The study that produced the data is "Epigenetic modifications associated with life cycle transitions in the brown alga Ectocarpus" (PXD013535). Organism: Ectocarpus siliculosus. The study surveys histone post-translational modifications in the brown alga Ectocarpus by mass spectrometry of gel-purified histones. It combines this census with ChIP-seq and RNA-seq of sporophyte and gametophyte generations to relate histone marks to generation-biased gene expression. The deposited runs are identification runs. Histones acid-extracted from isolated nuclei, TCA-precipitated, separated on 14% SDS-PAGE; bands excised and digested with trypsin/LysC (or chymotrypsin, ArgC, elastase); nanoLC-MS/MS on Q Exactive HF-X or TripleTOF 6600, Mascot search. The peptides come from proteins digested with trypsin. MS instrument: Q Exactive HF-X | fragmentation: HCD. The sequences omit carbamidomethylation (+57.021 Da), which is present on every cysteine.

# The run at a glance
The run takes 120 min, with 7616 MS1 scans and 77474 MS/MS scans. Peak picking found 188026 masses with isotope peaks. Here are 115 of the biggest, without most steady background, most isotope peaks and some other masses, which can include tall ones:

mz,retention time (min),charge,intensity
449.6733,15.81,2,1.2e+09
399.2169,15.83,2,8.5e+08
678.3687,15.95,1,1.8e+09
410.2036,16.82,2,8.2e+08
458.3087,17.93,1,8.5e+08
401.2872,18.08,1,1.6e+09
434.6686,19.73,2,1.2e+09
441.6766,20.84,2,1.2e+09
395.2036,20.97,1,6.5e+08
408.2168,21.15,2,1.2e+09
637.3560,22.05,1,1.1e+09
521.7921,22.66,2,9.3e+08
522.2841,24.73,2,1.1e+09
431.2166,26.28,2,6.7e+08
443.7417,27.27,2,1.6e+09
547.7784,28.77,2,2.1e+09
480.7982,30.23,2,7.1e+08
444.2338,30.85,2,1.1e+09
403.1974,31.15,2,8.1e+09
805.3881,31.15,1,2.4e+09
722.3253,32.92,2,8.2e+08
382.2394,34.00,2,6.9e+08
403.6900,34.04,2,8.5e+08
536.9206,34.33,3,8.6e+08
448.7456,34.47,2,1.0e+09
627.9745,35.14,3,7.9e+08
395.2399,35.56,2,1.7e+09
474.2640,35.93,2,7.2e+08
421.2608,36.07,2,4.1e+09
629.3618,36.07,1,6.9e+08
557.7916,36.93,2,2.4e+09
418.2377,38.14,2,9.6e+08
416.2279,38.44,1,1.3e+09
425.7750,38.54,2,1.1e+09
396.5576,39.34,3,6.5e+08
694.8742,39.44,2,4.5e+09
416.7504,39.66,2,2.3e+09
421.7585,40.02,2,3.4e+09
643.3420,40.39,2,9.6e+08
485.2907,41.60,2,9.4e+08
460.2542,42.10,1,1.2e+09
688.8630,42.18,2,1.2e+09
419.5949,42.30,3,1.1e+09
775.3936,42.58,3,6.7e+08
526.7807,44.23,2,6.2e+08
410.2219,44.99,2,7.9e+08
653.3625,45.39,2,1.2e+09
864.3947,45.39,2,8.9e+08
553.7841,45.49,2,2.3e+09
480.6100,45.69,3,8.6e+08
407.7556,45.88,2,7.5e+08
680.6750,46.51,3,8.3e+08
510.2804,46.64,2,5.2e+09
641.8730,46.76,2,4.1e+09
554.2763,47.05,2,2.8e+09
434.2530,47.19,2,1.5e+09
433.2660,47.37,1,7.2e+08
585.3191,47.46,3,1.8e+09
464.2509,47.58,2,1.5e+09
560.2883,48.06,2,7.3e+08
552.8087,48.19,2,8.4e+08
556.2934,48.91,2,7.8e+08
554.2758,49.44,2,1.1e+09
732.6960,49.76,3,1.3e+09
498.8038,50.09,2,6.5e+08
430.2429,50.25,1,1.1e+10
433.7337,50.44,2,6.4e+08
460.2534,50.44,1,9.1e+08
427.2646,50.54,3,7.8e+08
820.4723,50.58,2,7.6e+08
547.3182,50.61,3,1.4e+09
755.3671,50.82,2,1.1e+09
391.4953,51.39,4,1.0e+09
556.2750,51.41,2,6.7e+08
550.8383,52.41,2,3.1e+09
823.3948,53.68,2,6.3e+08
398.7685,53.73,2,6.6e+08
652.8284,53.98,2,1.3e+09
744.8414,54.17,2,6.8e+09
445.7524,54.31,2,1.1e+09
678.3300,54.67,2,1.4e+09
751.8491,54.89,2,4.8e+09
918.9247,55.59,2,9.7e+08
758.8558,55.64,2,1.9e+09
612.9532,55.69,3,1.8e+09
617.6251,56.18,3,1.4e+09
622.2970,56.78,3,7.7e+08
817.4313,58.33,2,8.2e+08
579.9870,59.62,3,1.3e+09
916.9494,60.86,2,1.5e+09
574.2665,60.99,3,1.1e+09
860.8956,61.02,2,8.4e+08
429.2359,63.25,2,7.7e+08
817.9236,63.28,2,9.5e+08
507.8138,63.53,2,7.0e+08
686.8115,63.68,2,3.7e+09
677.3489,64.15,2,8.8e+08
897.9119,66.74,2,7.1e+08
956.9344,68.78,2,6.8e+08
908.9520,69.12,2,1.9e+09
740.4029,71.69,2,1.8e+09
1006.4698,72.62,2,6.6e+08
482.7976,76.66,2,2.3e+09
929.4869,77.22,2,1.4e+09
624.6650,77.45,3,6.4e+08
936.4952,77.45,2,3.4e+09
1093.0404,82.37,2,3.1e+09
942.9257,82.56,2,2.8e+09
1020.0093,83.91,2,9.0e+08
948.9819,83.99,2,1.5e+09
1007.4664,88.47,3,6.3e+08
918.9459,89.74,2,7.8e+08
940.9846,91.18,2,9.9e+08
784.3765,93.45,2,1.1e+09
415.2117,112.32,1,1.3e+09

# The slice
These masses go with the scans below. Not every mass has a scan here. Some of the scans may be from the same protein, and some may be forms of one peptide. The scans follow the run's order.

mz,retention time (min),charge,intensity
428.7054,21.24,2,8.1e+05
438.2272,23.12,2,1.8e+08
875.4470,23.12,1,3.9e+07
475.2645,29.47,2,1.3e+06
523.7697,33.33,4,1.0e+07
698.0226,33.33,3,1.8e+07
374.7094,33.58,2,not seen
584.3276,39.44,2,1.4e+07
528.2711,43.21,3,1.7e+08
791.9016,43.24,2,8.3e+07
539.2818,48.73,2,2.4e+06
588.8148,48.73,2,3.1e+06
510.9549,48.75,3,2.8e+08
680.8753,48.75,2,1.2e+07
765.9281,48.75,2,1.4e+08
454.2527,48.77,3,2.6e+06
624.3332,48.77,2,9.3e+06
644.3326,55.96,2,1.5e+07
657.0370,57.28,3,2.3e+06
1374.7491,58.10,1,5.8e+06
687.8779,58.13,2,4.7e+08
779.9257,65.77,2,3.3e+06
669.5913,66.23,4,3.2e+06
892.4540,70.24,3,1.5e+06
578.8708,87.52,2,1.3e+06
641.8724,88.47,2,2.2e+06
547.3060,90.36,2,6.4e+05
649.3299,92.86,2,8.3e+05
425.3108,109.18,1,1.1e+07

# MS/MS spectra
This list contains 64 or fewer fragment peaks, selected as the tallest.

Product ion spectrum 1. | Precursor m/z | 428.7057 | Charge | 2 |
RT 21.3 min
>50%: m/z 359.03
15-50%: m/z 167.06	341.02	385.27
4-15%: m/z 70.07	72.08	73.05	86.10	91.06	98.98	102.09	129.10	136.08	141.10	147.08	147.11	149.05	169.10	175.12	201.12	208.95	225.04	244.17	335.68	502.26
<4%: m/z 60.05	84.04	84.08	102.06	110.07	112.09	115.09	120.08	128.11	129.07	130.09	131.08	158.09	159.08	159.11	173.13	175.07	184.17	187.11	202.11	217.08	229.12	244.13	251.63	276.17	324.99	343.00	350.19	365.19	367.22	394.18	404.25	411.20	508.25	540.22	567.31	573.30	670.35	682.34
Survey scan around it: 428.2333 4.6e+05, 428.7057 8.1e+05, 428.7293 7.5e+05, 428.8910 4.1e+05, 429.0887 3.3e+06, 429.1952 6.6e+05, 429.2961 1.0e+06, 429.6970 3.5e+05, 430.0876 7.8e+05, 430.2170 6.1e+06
Possible identities:
1. SSDYGTVK (0.90)
Protein: Mannuronan C-5-epimerase (MEP12, D7FZF8)
Assigned peaks: 60.05: a1, 72.08: immonium V, 84.08: immonium K-NH3, 129.10: y1-H2O, 130.09: y1-NH3, 136.08: immonium Y, 147.08: a2, 147.11: y1, 175.07: b2, 404.25: y4, 567.31: y5, 682.34: y6

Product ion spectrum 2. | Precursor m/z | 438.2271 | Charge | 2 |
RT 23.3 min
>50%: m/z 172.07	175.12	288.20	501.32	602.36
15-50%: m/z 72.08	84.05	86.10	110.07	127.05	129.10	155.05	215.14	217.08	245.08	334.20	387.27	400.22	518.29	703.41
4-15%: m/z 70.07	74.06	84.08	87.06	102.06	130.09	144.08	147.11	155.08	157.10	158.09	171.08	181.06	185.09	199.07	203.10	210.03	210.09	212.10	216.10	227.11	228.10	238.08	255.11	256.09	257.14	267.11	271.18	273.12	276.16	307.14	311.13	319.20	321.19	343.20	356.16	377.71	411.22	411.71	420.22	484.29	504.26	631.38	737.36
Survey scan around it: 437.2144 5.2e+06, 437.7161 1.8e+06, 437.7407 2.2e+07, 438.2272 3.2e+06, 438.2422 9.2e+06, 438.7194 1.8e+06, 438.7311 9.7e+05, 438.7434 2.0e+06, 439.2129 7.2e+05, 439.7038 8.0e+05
Possible identities:
1. DELAQTAK (0.90)
Protein: Fructose-bisphosphate aldolase (FBA1, D7FNZ9)
Assigned peaks: 74.06: immonium T, 84.05: immonium E-H2O, 84.08: immonium K-NH3, 86.10: immonium L/I, 102.06: immonium E, 129.10: y1-H2O, 130.09: y1-NH3, 147.11: y1, 217.08: a2, 245.08: b2, 319.20: y3, 518.29: y5, 631.38: y6

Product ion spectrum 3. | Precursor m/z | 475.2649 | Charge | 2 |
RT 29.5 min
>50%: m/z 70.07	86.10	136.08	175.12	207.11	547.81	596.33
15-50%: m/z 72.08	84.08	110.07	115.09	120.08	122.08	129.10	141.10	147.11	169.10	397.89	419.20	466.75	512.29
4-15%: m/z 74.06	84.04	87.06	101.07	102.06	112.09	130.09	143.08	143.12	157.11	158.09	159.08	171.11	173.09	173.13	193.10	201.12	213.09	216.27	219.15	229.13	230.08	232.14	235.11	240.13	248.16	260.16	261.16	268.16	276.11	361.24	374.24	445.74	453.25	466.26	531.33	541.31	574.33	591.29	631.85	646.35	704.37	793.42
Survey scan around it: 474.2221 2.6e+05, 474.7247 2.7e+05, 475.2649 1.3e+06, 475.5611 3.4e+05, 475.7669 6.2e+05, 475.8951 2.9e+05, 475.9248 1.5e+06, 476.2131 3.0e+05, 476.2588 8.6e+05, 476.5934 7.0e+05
Possible identities:
1. RFDTALAR (0.99)
Protein: SART-1 family protein (Esi_0010_0137, D8LC27)
Assigned peaks: 74.06: immonium T, 86.10: immonium L/I, 112.09: immonium R-NH3, 120.08: immonium F, 157.11: y1-H2O, 158.09: y1-NH3, 175.12: y1, 229.13: y2-NH3, 419.20: b3, 466.26: parent-H2O++, 466.75: parent-NH3++, 531.33: y5, 591.29: b5, 646.35: y6, 704.37: b6, 793.42: y7

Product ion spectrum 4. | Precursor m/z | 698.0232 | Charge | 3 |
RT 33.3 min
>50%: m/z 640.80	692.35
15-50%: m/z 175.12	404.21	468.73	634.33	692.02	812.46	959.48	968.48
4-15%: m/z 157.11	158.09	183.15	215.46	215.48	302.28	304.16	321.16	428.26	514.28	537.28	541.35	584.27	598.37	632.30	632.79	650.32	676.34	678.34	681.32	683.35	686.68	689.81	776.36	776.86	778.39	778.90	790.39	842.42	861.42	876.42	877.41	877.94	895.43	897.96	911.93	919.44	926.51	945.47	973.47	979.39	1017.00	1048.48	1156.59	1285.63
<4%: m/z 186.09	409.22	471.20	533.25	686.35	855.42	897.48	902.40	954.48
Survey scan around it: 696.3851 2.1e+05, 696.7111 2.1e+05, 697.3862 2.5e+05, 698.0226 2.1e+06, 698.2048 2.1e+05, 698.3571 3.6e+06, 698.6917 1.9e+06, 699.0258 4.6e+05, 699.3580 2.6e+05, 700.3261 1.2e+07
Possible identities:
1. RLASIGVDNTEENRQAYR (0.99)
Protein: Fructose-bisphosphate aldolase (FBA1, D7FNZ9)
Assigned peaks: 157.11: y1-H2O, 158.09: y1-NH3, 175.12: y1, 321.16: y2-NH3, 404.21: y6++, 409.22: y3, 428.26: b4, 468.73: y7++, 514.28: b10++, 533.25: y8++, 537.28: y4, 541.35: b5, 598.37: b6, 632.30: y10-NH3++, 640.80: y10++, 676.34: y5-NH3, 689.81: y11-NH3++, 692.02: parent-H2O+++, 692.35: parent-NH3+++, 776.36: y13++, 778.39: b14++, 790.39: y6-NH3, 812.46: b8, 842.42: b15++, 876.42: y15++, 877.94: b16++, 911.93: y16++, 919.44: y7-NH3, 926.51: b9, 959.48: b17++, 968.48: y17++, 1048.48: y8-NH3, 1156.59: b11, 1285.63: b12

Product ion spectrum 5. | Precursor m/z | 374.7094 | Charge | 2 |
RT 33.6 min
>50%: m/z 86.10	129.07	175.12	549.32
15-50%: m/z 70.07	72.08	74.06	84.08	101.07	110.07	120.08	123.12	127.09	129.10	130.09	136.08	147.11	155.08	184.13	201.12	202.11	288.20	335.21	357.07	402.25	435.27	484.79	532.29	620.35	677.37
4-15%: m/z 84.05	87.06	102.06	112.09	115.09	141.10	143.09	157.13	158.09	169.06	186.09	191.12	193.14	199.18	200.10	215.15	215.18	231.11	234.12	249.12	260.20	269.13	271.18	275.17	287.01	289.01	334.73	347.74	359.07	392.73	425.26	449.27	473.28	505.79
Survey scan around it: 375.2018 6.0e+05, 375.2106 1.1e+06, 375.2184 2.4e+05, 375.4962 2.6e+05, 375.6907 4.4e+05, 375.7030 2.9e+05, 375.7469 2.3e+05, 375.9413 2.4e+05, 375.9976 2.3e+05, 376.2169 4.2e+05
Possible identities:
1. AGAGGFLR (0.90)
Protein: Uncharacterized protein (Esi_0466_0001, D7G256)
Assigned peaks: 86.10: immonium L/I, 101.07: a2, 112.09: immonium R-NH3, 120.08: immonium F, 129.07: b2, 158.09: y1-NH3, 175.12: y1, 186.09: GAG internal, 200.10: b3, 271.18: y2-NH3, 288.20: y2, 435.27: y3, 532.29: y5-NH3, 549.32: y5, 620.35: y6, 677.37: y7

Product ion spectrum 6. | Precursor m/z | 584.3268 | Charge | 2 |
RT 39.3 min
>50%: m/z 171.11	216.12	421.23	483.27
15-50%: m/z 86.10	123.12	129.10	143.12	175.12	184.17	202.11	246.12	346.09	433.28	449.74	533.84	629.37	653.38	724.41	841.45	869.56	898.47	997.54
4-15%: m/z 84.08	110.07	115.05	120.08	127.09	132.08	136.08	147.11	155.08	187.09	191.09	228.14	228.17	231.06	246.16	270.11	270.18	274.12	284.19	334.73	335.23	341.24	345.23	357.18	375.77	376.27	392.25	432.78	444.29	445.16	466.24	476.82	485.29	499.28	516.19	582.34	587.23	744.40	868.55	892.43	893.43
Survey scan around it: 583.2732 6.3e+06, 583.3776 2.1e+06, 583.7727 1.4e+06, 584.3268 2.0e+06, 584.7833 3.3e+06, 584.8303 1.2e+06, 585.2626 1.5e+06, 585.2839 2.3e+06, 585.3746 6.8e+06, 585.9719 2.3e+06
Possible identities:
1. AVVGPDGQVVAR (0.99)
Protein: Dihydrolipoamide acetyltransferase component of pyruvate dehydrogenase complex (Esi_0073_0036, D7G687)
Assigned peaks: 143.12: a2, 171.11: b2, 175.12: y1, 246.16: y2, 270.11: GPD internal, 270.18: b3, 345.23: y3, 421.23: y8++, 444.29: y4, 449.74: y9++, 629.37: y6, 744.40: y7, 841.45: y8, 898.47: y9, 997.54: y10

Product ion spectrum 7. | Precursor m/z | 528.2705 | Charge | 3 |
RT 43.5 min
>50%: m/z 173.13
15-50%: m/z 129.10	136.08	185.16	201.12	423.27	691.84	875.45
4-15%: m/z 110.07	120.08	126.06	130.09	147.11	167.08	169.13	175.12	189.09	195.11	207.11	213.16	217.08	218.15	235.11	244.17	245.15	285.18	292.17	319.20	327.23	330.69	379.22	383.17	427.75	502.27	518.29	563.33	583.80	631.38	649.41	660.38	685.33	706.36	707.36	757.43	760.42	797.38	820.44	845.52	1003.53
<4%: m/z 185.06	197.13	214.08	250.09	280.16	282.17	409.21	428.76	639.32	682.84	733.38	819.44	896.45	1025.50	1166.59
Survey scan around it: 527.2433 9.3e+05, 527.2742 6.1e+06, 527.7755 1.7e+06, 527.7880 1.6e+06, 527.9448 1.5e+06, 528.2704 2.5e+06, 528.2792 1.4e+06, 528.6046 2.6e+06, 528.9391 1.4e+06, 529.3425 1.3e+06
Compared with scan 2, this peptide measures about 707.35 Da heavier. The peaks in common include scan 2's y1, y3 and y5.
Possible identities:
1. SLSEYKDELAQTAK (0.99)
Protein: Fructose-bisphosphate aldolase (FBA1, D7FNZ9)
Assigned peaks: 129.10: y1-H2O, 130.09: y1-NH3, 136.08: immonium Y, 147.11: y1, 173.13: a2, 189.09: SE-CO internal, 201.12: b2, 217.08: SE internal, 218.15: y2, 292.17: YK internal, 319.20: y3, 502.27: y9++, 518.29: y5, 583.80: y10++, 639.32: y11-H2O++, 682.84: y12-H2O++, 691.84: y12++, 760.42: y7, 875.45: y8, 1003.53: y9, 1166.59: y10

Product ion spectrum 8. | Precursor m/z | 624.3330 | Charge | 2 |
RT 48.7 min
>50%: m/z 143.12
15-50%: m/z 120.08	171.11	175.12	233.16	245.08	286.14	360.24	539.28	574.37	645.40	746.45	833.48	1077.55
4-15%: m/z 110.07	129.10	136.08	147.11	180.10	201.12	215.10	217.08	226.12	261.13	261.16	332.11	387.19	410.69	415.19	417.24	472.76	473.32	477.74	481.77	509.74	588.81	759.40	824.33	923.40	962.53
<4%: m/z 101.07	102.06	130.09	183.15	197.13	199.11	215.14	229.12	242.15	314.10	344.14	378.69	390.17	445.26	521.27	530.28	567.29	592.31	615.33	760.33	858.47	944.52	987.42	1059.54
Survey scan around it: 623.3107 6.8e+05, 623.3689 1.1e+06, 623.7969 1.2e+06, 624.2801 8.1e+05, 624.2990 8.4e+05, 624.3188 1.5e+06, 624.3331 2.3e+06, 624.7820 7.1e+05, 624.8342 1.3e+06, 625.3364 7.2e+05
Possible identities:
1. AVDESTATIGKR (0.99)
Protein: Fructose-bisphosphate aldolase (FBA1, D7FNZ9)
Assigned peaks: 102.06: immonium E, 143.12: a2, 171.11: b2, 175.12: y1, 197.13: TI-H2O internal, 215.10: VD internal, 215.14: TI internal, 217.08: ES internal, 245.08: DE internal, 286.14: b3, 314.10: DES-H2O internal, 332.11: DES internal, 344.14: VDE internal, 360.24: y3, 417.24: y8++, 472.76: y9-H2O++, 473.32: y4, 481.77: y9++, 530.28: y10-H2O++, 539.28: y10++, 574.37: y5, 588.81: y11++, 615.33: parent-H2O++, 645.40: y6, 746.45: y7, 833.48: y8, 944.52: y9-H2O, 962.53: y9, 1059.54: y10-H2O, 1077.55: y10

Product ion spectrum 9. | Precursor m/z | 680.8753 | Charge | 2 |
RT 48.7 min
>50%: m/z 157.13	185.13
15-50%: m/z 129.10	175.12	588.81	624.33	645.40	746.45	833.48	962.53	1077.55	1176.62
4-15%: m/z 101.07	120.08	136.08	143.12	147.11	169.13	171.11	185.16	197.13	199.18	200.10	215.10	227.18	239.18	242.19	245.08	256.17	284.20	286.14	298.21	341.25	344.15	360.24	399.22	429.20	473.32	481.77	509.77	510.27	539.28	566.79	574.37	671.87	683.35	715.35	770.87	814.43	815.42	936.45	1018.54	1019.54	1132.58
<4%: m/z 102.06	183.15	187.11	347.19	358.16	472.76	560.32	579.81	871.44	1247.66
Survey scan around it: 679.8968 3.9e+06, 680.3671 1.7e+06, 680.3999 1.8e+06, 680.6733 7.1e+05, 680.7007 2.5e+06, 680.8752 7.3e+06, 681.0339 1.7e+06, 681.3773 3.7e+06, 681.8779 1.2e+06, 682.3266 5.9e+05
Relative to scan 8, the neutral mass is about 113.08 Da heavier. The two peak together, so the shorter may have broken off the longer in the ion source. Shared peaks include that scan's y6, y7, y8, y9, y9++, y10, y10++ and y11++. Moved by the same mass: that scan's b2 to 284.20 (b3 here), b3 to 399.22 (b4 here).
Possible identities:
1. LAVDESTATIGKR (0.99)
Protein: Fructose-bisphosphate aldolase (FBA1, D7FNZ9)
Assigned peaks: 102.06: immonium E, 143.12: AV-CO internal, 157.13: a2, 171.11: AV internal, 175.12: y1, 185.13: b2, 187.11: VD-CO internal, 215.10: VD internal, 245.08: DE internal, 284.20: b3, 286.14: AVD internal, 344.15: VDE internal, 360.24: y3, 399.22: b4, 472.76: y9-H2O++, 473.32: y4, 481.77: y9++, 539.28: y10++, 574.37: y5, 579.81: y11-H2O++, 588.81: y11++, 624.33: y12++, 645.40: y6, 671.87: parent-H2O++, 746.45: y7, 833.48: y8, 962.53: y9, 1077.55: y10, 1176.62: y11, 1247.66: y12

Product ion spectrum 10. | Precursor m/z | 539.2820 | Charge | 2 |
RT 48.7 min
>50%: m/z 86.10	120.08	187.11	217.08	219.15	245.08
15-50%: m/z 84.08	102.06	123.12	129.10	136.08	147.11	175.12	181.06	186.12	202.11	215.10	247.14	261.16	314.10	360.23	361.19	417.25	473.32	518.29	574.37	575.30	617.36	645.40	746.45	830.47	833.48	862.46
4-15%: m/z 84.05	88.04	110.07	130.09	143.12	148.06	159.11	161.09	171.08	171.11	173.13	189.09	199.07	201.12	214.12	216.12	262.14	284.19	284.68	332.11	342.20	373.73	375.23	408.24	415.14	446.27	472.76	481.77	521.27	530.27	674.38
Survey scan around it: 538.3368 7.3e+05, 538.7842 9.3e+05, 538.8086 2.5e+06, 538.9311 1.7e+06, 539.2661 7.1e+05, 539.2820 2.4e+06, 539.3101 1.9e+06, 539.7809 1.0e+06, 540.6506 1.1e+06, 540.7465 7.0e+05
Relative to scan 8, the neutral mass is about 170.10 Da lighter. Shared peaks include that scan's y3, y4, y5, y6, y7, y8, y8++ and y9++.
Possible identities:
1. DESTATIGKR (0.99)
Protein: Fructose-bisphosphate aldolase (FBA1, D7FNZ9)
Assigned peaks: 84.05: immonium E-H2O, 84.08: immonium K-NH3, 86.10: immonium L/I, 88.04: a1, 102.06: immonium E, 143.12: IG-CO internal, 161.09: ST-CO internal, 171.08: ST-H2O internal, 171.11: IG internal, 175.12: y1, 186.12: GK internal, 189.09: ST internal, 217.08: a2, 245.08: b2, 314.10: b3-H2O, 332.11: b3, 360.23: y3, 373.73: y7++, 408.24: y8-H2O++, 415.14: b4-H2O, 417.25: y8++, 472.76: y9-H2O++, 473.32: y4, 481.77: y9++, 530.27: parent-H2O++, 574.37: y5, 645.40: y6, 746.45: y7, 833.48: y8

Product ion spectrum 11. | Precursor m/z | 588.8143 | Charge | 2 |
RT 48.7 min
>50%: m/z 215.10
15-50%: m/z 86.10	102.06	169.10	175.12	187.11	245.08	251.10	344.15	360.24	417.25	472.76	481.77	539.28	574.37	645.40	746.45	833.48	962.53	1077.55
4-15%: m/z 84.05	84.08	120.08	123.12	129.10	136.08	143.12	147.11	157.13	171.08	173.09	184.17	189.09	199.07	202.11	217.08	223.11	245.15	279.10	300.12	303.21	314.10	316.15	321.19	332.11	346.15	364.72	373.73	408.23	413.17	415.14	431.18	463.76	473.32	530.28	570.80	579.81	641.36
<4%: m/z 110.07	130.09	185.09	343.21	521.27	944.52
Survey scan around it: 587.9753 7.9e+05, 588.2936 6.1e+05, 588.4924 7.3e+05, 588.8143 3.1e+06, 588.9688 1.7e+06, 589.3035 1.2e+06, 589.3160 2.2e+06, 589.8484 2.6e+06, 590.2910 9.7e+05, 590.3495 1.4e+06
Relative to scan 8, this peptide measures about 71.04 Da lighter. Recurring here: scan 8's y6, y7, y8, y8++, y9, y9++, y10 and y10++. Moved by the same mass: scan 8's b3 to 215.10 (b2 here).
Possible identities:
1. VDESTATIGKR (0.99)
Protein: Fructose-bisphosphate aldolase (FBA1, D7FNZ9)
Assigned peaks: 84.05: immonium E-H2O, 84.08: immonium K-NH3, 86.10: immonium L/I, 102.06: immonium E, 171.08: ST-H2O internal, 173.09: TA internal, 175.12: y1, 187.11: a2, 189.09: ST internal, 199.07: ES-H2O internal, 215.10: b2, 217.08: ES internal, 245.08: DE internal, 303.21: y2, 314.10: DES-H2O internal, 316.15: a3, 332.11: DES internal, 343.21: y3-NH3, 344.15: b3, 360.24: y3, 364.72: y7-H2O++, 373.73: y7++, 413.17: b4-H2O, 417.25: y8++, 431.18: b4, 472.76: y9-H2O++, 473.32: y4, 481.77: y9++, 530.28: y10-H2O++, 539.28: y10++, 574.37: y5, 579.81: parent-H2O++, 645.40: y6, 746.45: y7, 833.48: y8, 944.52: y9-H2O, 962.53: y9, 1077.55: y10

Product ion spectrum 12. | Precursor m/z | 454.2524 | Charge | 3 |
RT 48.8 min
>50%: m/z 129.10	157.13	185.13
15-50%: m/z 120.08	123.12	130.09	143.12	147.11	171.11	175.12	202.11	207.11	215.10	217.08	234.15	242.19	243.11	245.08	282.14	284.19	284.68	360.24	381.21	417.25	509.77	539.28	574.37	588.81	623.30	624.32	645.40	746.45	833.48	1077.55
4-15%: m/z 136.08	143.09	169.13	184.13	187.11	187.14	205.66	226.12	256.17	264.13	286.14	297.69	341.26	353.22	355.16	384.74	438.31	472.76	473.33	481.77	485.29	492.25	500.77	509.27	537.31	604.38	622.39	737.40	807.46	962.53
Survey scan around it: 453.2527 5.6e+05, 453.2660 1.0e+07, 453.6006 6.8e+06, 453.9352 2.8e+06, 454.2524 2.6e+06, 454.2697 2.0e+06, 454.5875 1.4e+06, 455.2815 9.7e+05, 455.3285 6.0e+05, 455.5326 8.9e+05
The same neutral mass as scan 9, in a different charge state and at about the same time. Recurring here: that scan's y6, y7, y8, y9, y9++, y10, y10++ and y11++.
Possible identities:
1. LAVDESTATIGKR (0.99)
Protein: Fructose-bisphosphate aldolase (FBA1, D7FNZ9)
Assigned peaks: 157.13: a2, 175.12: y1, 185.13: b2, 286.14: AVD internal, 360.24: y3, 381.21: b4-H2O, 417.25: y8++, 472.76: y9-H2O++, 481.77: y9++, 539.28: y10++, 574.37: y5, 588.81: y11++, 645.40: y6, 746.45: y7, 833.48: y8, 962.53: y9, 1077.55: y10

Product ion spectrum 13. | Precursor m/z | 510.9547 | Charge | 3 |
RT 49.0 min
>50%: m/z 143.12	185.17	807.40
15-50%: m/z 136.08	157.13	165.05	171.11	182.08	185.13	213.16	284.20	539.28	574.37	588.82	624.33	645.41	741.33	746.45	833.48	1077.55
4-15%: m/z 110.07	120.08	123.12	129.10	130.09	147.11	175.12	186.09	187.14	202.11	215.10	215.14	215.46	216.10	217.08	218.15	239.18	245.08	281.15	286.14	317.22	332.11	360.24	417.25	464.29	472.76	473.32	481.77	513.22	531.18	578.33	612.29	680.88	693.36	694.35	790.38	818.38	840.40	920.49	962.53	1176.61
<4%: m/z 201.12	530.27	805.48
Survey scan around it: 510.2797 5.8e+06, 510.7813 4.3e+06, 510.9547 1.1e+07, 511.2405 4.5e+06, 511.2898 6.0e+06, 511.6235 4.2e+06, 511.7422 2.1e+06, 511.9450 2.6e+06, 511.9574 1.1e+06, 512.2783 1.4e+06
Compared with scan 9, the neutral mass is about 170.11 Da heavier. The two peak together, so the shorter may have broken off the longer in the ion source. The peaks in common include that scan's y8, y9, y9++, y10, y10++, y11, y11++ and y12++.
Possible identities:
1. GILAVDESTATIGKR (0.99)
Protein: Fructose-bisphosphate aldolase (FBA1, D7FNZ9)
Assigned peaks: 143.12: a2, 157.13: LA-CO internal, 171.11: b2, 175.12: y1, 185.13: LA internal, 187.14: TI-CO internal, 215.10: VD internal, 215.14: TI internal, 217.08: ES internal, 245.08: DE internal, 284.20: b3, 286.14: AVD internal, 332.11: DES internal, 360.24: y3, 417.25: y8++, 472.76: y9-H2O++, 473.32: y4, 481.77: y9++, 530.27: y10-H2O++, 539.28: y10++, 574.37: y5, 588.82: y11++, 624.33: y12++, 645.41: y6, 680.88: y13++, 746.45: y7, 833.48: y8, 962.53: y9, 1077.55: y10, 1176.61: y11
Further peaks fit a co-eluting peptide: VINDNFGIK/2 at m/z 510.28, with 147.11: y1, 213.16: b2, 317.22: y3, 464.29: y4, 578.33: y5, 693.36: y6, 807.40: y7, 920.49: y8

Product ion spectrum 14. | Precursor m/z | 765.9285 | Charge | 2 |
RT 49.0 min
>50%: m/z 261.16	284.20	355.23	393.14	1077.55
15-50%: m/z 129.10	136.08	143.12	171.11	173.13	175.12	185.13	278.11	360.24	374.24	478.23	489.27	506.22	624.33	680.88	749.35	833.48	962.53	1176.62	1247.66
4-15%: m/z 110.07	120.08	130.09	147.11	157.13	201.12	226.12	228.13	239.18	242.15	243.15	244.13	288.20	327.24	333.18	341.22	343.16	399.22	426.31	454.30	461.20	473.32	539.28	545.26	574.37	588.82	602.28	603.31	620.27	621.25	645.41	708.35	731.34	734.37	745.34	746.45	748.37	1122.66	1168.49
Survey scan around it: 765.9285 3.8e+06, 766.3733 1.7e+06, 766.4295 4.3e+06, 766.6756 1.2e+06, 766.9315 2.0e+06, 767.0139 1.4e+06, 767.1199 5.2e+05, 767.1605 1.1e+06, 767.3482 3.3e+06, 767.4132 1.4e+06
The same neutral mass as scan 13, at another charge and at about the same time. Shared peaks include scan 13's y8, y9, y10, y10++, y11, y11++, y12++ and y13++.
Possible identities:
1. GILAVDESTATIGKR (0.99)
Protein: Fructose-bisphosphate aldolase (FBA1, D7FNZ9)
Assigned peaks: 143.12: a2, 157.13: LA-CO internal, 171.11: b2, 175.12: y1, 185.13: LA internal, 284.20: b3, 327.24: a4, 355.23: b4, 360.24: y3, 399.22: LAVD internal, 426.31: a5, 454.30: b5, 473.32: y4, 539.28: y10++, 574.37: y5, 588.82: y11++, 624.33: y12++, 645.41: y6, 680.88: y13++, 746.45: y7, 833.48: y8, 962.53: y9, 1077.55: y10, 1176.62: y11, 1247.66: y12

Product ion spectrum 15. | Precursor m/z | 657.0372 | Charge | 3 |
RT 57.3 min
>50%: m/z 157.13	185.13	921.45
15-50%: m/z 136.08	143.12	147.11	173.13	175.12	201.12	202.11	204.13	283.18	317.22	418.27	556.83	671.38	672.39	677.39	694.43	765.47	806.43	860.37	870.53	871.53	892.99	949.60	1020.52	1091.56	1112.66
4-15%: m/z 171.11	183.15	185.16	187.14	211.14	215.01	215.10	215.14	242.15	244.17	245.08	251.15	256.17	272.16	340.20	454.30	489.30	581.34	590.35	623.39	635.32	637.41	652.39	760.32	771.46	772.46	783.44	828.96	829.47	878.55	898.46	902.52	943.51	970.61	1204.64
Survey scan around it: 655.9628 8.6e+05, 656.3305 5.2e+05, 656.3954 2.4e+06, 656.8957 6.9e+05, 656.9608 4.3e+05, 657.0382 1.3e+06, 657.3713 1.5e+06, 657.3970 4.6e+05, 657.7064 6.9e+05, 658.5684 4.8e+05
Possible identities:
1. AIAGPGKGILAVDESTATIGK (0.99)
Protein: Fructose-bisphosphate aldolase (FBA1, D7FNZ9)
Assigned peaks: 143.12: GI-CO internal, 147.11: y1, 157.13: a2, 171.11: GI internal, 185.13: b2, 187.14: TI-CO internal, 201.12: y4-NH3++, 204.13: y2, 215.10: VD internal, 215.14: TI internal, 242.15: IAG internal, 245.08: DE internal, 256.17: b3, 272.16: TIG internal, 283.18: PGK internal, 317.22: y3, 340.20: GPGK internal, 418.27: y4, 489.30: y5, 590.35: y6, 652.39: b8, 677.39: y7, 765.47: b9, 806.43: y8, 828.96: y17++, 878.55: b10, 892.99: y19++, 921.45: y9, 1020.52: y10, 1091.56: y11, 1204.64: y12

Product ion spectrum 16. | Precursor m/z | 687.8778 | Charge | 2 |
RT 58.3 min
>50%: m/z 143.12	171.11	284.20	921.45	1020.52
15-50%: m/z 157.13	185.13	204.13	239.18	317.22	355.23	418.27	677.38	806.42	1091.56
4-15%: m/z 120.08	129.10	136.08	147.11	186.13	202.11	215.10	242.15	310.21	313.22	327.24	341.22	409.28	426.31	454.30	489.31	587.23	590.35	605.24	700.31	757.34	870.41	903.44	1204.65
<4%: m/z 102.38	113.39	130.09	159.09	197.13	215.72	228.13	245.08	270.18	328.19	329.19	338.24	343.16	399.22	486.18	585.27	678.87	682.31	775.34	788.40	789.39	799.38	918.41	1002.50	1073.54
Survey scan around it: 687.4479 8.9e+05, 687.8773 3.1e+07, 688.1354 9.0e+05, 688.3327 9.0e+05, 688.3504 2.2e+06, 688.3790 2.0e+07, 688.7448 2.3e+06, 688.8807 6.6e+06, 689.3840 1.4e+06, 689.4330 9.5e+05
Relative to scan 13, the neutral mass is about 156.10 Da lighter. The peaks in common include scan 13's b2 and b3. Moved by the same mass: that scan's y3 to 204.13 (y2 here), y4 to 317.22 (y3 here), y5 to 418.27 (y4 here), y6 to 489.31 (y5 here), y7 to 590.35 (y6 here).
Possible identities:
1. GILAVDESTATIGK (0.99)
Protein: Fructose-bisphosphate aldolase (FBA1, D7FNZ9)
Assigned peaks: 129.10: y1-H2O, 130.09: y1-NH3, 143.12: a2, 147.11: y1, 157.13: LA-CO internal, 171.11: b2, 185.13: LA internal, 186.13: y2-H2O, 204.13: y2, 215.10: VD internal, 245.08: DE internal, 284.20: b3, 317.22: y3, 327.24: a4, 355.23: b4, 399.22: LAVD internal, 418.27: y4, 426.31: a5, 454.30: b5, 489.31: y5, 590.35: y6, 677.38: y7, 678.87: parent-H2O++, 806.42: y8, 903.44: y9-H2O, 921.45: y9, 1020.52: y10, 1073.54: y11-H2O, 1091.56: y11, 1204.65: y12

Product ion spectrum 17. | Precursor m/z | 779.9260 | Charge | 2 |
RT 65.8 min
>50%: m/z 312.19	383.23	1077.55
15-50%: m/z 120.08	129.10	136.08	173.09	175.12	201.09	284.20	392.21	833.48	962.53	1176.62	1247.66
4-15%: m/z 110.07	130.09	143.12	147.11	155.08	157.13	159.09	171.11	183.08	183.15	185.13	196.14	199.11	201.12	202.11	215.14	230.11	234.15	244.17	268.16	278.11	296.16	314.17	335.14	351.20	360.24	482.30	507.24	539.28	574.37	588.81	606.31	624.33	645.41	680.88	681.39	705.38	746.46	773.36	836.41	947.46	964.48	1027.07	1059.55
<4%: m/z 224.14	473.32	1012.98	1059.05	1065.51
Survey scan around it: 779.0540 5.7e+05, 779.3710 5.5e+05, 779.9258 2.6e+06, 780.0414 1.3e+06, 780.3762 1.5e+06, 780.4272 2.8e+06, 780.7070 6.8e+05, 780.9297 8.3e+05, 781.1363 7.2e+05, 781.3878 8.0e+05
Compared with scan 14, this peptide measures about 28.00 Da heavier. The peaks in common include scan 14's y9, y10, y10++, y11, y11++, y12, y12++ and y13++. Moved by the same mass: scan 14's b2 to 199.11, b3 to 312.19, b4 to 383.23, b5 to 482.30.
Possible identities:
1. [Formyl]-GILAVDESTATIGKR (0.90)
Protein: Fructose-bisphosphate aldolase (FBA1, D7FNZ9)
Assigned peaks: 155.08: TA-H2O internal, 157.13: LA-CO internal, 171.11: a2, 173.09: TA internal, 175.12: y1, 185.13: LA internal, 199.11: b2, 215.14: TI internal, 284.20: a3, 312.19: b3, 360.24: y3, 383.23: b4, 473.32: y4, 482.30: b5, 539.28: y10++, 574.37: y5, 588.81: y11++, 624.33: y12++, 645.41: y6, 680.88: y13++, 746.46: y7, 833.48: y8, 962.53: y9, 1059.55: y10-H2O, 1077.55: y10, 1176.62: y11, 1247.66: y12

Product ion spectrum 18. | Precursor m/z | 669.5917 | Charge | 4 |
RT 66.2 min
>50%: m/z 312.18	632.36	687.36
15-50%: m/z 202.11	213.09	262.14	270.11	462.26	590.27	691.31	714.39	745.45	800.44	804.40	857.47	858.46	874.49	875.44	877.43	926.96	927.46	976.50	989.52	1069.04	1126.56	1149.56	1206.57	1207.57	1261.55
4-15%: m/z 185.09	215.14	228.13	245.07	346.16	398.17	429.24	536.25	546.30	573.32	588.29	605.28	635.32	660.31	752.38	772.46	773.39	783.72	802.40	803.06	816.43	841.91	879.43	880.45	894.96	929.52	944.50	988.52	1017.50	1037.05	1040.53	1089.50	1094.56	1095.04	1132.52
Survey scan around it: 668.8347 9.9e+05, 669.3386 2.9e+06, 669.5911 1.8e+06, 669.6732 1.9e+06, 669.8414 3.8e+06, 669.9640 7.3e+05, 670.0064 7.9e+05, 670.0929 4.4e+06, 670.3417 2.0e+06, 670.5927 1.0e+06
Possible identities:
1. AVVGPDGQVVARPMM[Oxidation]YLALTYDHR (0.55)
2. AVVGPDGQVVARPM[Oxidation]MYLALTYDHR (0.45)
Protein: Dihydrolipoamide acetyltransferase component of pyruvate dehydrogenase complex (Esi_0073_0036, D7G687)
Assigned peaks (best match): 270.11: GPD internal, 312.18: y2, 346.16: y5++, 398.17: PDGQ internal, 590.27: y4, 691.31: y5, 783.72: y20+++, 804.40: y6, 841.91: y13++, 875.44: y7, 877.43: y14++, 894.96: y15-CH4SO++, 926.96: y15++, 927.46: b18-H2O++, 944.50: y16-CH4SO++, 976.50: y16++, 988.52: y8, 1040.53: y17++, 1069.04: y18++, 1126.56: y19++
Further peaks fit a co-eluting peptide: RPFTANLGCDELGISLDK/3 at m/z 669.34, with 262.14: y2, 462.26: y4, 573.32: b5, 632.36: y6, 687.36: b6, 800.44: b7, 857.47: b8, 874.49: y8, 989.52: y9, 1017.50: b9, 1132.52: b10, 1206.57: y11

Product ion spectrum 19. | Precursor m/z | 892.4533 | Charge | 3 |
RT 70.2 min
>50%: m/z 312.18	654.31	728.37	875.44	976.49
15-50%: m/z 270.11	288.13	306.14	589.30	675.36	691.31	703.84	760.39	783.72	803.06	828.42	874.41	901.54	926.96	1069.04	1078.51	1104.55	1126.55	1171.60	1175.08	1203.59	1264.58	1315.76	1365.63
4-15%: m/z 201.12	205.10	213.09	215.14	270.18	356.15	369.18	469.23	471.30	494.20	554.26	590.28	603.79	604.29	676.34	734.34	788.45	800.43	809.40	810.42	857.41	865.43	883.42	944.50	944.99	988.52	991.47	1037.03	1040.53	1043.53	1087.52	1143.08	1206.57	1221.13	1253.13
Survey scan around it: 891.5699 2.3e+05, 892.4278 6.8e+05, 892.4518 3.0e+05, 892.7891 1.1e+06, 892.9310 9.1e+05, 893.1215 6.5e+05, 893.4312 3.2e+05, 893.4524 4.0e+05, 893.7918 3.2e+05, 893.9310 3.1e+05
Against scan 6, the neutral mass is about 1507.70 Da heavier. Recurring here: that scan's b3. Moved by the same mass, divided by the ion's charge: scan 6's y8++ to 1175.08 (y20++ here), y9++ to 1203.59 (y21++ here).
Possible identities:
1. AVVGPDGQVVARPMM[Oxidation]YLALTYDHR (0.55)
2. AVVGPDGQVVARPM[Oxidation]MYLALTYDHR (0.45)
Protein: Dihydrolipoamide acetyltransferase component of pyruvate dehydrogenase complex (Esi_0073_0036, D7G687)
Assigned peaks (best match): 270.11: GPD internal, 270.18: b3, 312.18: y2, 369.18: VGPD internal, 691.31: y5, 875.44: y7, 926.96: y15++, 944.50: y16-CH4SO++, 976.49: y16++, 988.52: y8, 1037.03: y18-CH4SO++, 1040.53: y17++, 1043.53: b20++, 1069.04: y18++, 1126.55: y19++, 1143.08: y20-CH4SO++, 1175.08: y20++, 1203.59: y21++, 1221.13: y22-CH4SO++, 1253.13: y22++

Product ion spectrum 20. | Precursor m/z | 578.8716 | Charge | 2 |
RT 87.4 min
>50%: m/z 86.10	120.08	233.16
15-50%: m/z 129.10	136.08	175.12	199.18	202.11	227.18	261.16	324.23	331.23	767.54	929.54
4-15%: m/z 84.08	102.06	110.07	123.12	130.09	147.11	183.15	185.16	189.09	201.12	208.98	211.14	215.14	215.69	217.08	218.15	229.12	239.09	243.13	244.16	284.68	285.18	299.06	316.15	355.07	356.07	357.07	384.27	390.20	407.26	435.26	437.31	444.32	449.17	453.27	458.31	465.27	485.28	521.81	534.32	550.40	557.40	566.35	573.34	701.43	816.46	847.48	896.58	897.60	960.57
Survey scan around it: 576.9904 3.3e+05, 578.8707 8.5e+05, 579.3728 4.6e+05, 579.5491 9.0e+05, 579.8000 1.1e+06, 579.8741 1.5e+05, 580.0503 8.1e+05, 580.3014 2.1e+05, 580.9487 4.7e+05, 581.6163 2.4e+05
Possible identities:
1. FLEPILILAK (0.99)
Protein: DUF3727 domain-containing protein (Esi_0043_0107, D8LN63)
Assigned peaks: 84.08: immonium K-NH3, 86.10: immonium L/I, 102.06: immonium E, 120.08: immonium F, 129.10: y1-H2O, 130.09: y1-NH3, 147.11: y1, 183.15: PI-CO internal, 199.18: IL-CO internal, 201.12: y2-NH3, 211.14: PI internal, 215.14: LE-CO internal, 218.15: y2, 227.18: IL internal, 233.16: a2, 243.13: LE internal, 261.16: b2, 324.23: PIL internal, 331.23: y3, 384.27: y7++, 390.20: b3, 437.31: PILI internal, 444.32: y4, 453.27: LEPI internal, 550.40: PILIL internal, 557.40: y5, 767.54: y7, 896.58: y8
Further peaks fit a co-eluting peptide: TEM[Oxidation]APFYASEVLLALEHLHK/4 at m/z 579.55, with 449.17: b4, 534.32: y4, 847.48: y7, 960.57: y8

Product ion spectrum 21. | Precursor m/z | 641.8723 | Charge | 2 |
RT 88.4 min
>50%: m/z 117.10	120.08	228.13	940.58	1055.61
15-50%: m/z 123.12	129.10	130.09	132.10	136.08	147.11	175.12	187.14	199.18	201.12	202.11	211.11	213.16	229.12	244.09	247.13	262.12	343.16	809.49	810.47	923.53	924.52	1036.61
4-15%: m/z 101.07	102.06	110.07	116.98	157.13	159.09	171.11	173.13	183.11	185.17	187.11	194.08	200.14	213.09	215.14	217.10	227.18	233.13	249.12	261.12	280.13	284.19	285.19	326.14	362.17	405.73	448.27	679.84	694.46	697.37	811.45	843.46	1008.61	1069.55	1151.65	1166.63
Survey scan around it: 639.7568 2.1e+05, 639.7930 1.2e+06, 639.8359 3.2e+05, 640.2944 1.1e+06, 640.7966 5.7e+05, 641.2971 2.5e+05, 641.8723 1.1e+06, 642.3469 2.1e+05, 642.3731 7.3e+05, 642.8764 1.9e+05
Possible identities:
1. VQDPTRLLLDL (0.99)
Protein: Dihydrolipoamide acetyltransferase component of pyruvate dehydrogenase complex (Esi_0073_0036, D7G687)
Assigned peaks: 101.07: immonium Q, 132.10: y1, 199.18: LL-CO internal, 200.14: a2, 211.11: b2-NH3, 213.09: DP internal, 227.18: LL internal, 228.13: b2, 229.12: y2-H2O, 244.09: QD internal, 247.13: y2, 326.14: b3-NH3, 343.16: b3, 405.73: b7++, 694.46: PTRLLL internal, 697.37: b6, 923.53: b8, 940.58: y8, 1036.61: b9, 1055.61: y9, 1151.65: b10, 1166.63: y10-NH3

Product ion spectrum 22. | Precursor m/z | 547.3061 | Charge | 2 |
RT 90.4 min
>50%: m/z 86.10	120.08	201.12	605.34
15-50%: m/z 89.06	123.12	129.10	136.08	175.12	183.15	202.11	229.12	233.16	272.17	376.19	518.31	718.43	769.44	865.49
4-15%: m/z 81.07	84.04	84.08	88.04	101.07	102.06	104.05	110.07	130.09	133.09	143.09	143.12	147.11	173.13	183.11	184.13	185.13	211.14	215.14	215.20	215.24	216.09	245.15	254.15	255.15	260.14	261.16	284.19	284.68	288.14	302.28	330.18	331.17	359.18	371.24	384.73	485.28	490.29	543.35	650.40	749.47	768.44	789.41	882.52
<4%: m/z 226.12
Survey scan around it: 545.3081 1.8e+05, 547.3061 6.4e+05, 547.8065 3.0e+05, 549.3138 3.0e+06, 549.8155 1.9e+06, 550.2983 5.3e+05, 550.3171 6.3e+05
Possible identities:
1. DLFLSFVPR (0.99)
Protein: Ubiquitin-conjugating enzyme E2 Z (Esi_0303_0007, D7FWD9)
Assigned peaks: 86.10: immonium L/I, 88.04: a1, 120.08: immonium F, 175.12: y1, 201.12: a2, 229.12: b2, 233.16: LF-CO internal, 255.15: y2-NH3, 261.16: LF internal, 272.17: y2, 371.24: y3, 376.19: b3, 518.31: y4, 605.34: y5, 718.43: y6, 865.49: y7

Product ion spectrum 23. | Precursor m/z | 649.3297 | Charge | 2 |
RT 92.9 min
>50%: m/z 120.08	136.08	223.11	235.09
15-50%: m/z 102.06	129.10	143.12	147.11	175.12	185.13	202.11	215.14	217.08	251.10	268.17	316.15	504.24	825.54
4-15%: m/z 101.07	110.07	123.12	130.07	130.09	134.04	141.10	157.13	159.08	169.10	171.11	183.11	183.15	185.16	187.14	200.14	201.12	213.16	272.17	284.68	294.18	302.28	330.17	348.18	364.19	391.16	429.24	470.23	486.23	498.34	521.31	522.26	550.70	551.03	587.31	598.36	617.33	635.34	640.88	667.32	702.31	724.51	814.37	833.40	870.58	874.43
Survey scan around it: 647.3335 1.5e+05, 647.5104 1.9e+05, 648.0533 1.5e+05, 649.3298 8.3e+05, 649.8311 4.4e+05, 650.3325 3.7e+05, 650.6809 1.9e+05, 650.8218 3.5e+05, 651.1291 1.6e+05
Possible identities:
1. SYLSAISEVITD (0.99)
Protein: Mannuronan C-5-epimerase (MEP12, D7FZF8)
Assigned peaks: 102.06: immonium E, 134.04: y1, 136.08: immonium Y, 217.08: y2-H2O, 223.11: a2, 235.09: y2, 251.10: b2, 316.15: SEV internal, 330.17: y3-H2O, 348.18: y3, 364.19: b3, 429.24: y4-H2O, 504.24: b5-H2O, 522.26: b5, 617.33: b6-H2O, 635.34: b6, 833.40: b8-H2O

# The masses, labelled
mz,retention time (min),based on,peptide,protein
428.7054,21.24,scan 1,SSDYGTVK,MEP12
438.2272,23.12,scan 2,DELAQTAK,FBA1
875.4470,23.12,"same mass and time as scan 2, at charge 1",DELAQTAK,FBA1
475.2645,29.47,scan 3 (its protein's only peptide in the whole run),RFDTALAR,SART-1 family protein (D8LC27) (rests on one peptide)
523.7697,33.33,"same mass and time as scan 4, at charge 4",RLASIGVDNTEENRQAYR,FBA1
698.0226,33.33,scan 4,RLASIGVDNTEENRQAYR,FBA1
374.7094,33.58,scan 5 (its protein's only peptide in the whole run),AGAGGFLR,Uncharacterized protein (D7G256) (rests on one peptide)
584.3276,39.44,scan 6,AVVGPDGQVVAR,Dihydrolipoamide acetyltransferase component of pyruvate dehydrogenase complex (D7G687)
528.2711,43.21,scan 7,SLSEYKDELAQTAK,FBA1
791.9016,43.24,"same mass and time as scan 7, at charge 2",SLSEYKDELAQTAK,FBA1
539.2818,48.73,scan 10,DESTATIGKR,FBA1
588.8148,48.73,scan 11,VDESTATIGKR,FBA1
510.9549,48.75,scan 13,GILAVDESTATIGKR,FBA1
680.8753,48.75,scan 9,LAVDESTATIGKR,FBA1
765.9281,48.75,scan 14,GILAVDESTATIGKR,FBA1
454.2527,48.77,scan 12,LAVDESTATIGKR,FBA1
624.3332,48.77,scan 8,AVDESTATIGKR,FBA1
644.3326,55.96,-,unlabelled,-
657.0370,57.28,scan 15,AIAGPGKGILAVDESTATIGK,FBA1
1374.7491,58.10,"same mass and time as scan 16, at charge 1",GILAVDESTATIGK,FBA1
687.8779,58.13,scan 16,GILAVDESTATIGK,FBA1
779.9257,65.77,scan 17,[Formyl]-GILAVDESTATIGKR,FBA1
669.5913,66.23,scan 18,AVVGPDGQVVARPMM[Oxidation]YLALTYDHR (site uncertain),Dihydrolipoamide acetyltransferase component of pyruvate dehydrogenase complex (D7G687)
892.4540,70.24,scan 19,AVVGPDGQVVARPMM[Oxidation]YLALTYDHR (site uncertain),Dihydrolipoamide acetyltransferase component of pyruvate dehydrogenase complex (D7G687)
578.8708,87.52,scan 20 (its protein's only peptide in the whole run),FLEPILILAK,DUF3727 domain-containing protein (D8LN63) (rests on one peptide)
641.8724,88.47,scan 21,VQDPTRLLLDL,Dihydrolipoamide acetyltransferase component of pyruvate dehydrogenase complex (D7G687)
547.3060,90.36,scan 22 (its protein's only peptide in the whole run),DLFLSFVPR,Ubiquitin-conjugating enzyme E2 Z (D7FWD9) (rests on one peptide)
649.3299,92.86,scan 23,SYLSAISEVITD,MEP12
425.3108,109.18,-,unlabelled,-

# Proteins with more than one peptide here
- Scans 1 and 23: 2 peptides of Mannuronan C-5-epimerase (MEP12, D7FZF8). These scans cover residues 192-203 and 364-371 of its 559 residues.
- Scans 2, 4, 7, 8, 9, 10, 11, 12, 13, 14, 15, 16 and 17: 10 peptides of Fructose-bisphosphate aldolase (FBA1, D7FNZ9). These scans cover residues 42-94 of its 397 residues.
- Scans 6, 18, 19 and 21: 3 peptides of Dihydrolipoamide acetyltransferase component of pyruvate dehydrogenase complex (Esi_0073_0036, D7G687). These scans cover residues 358-381 and 399-409 of its 409 residues.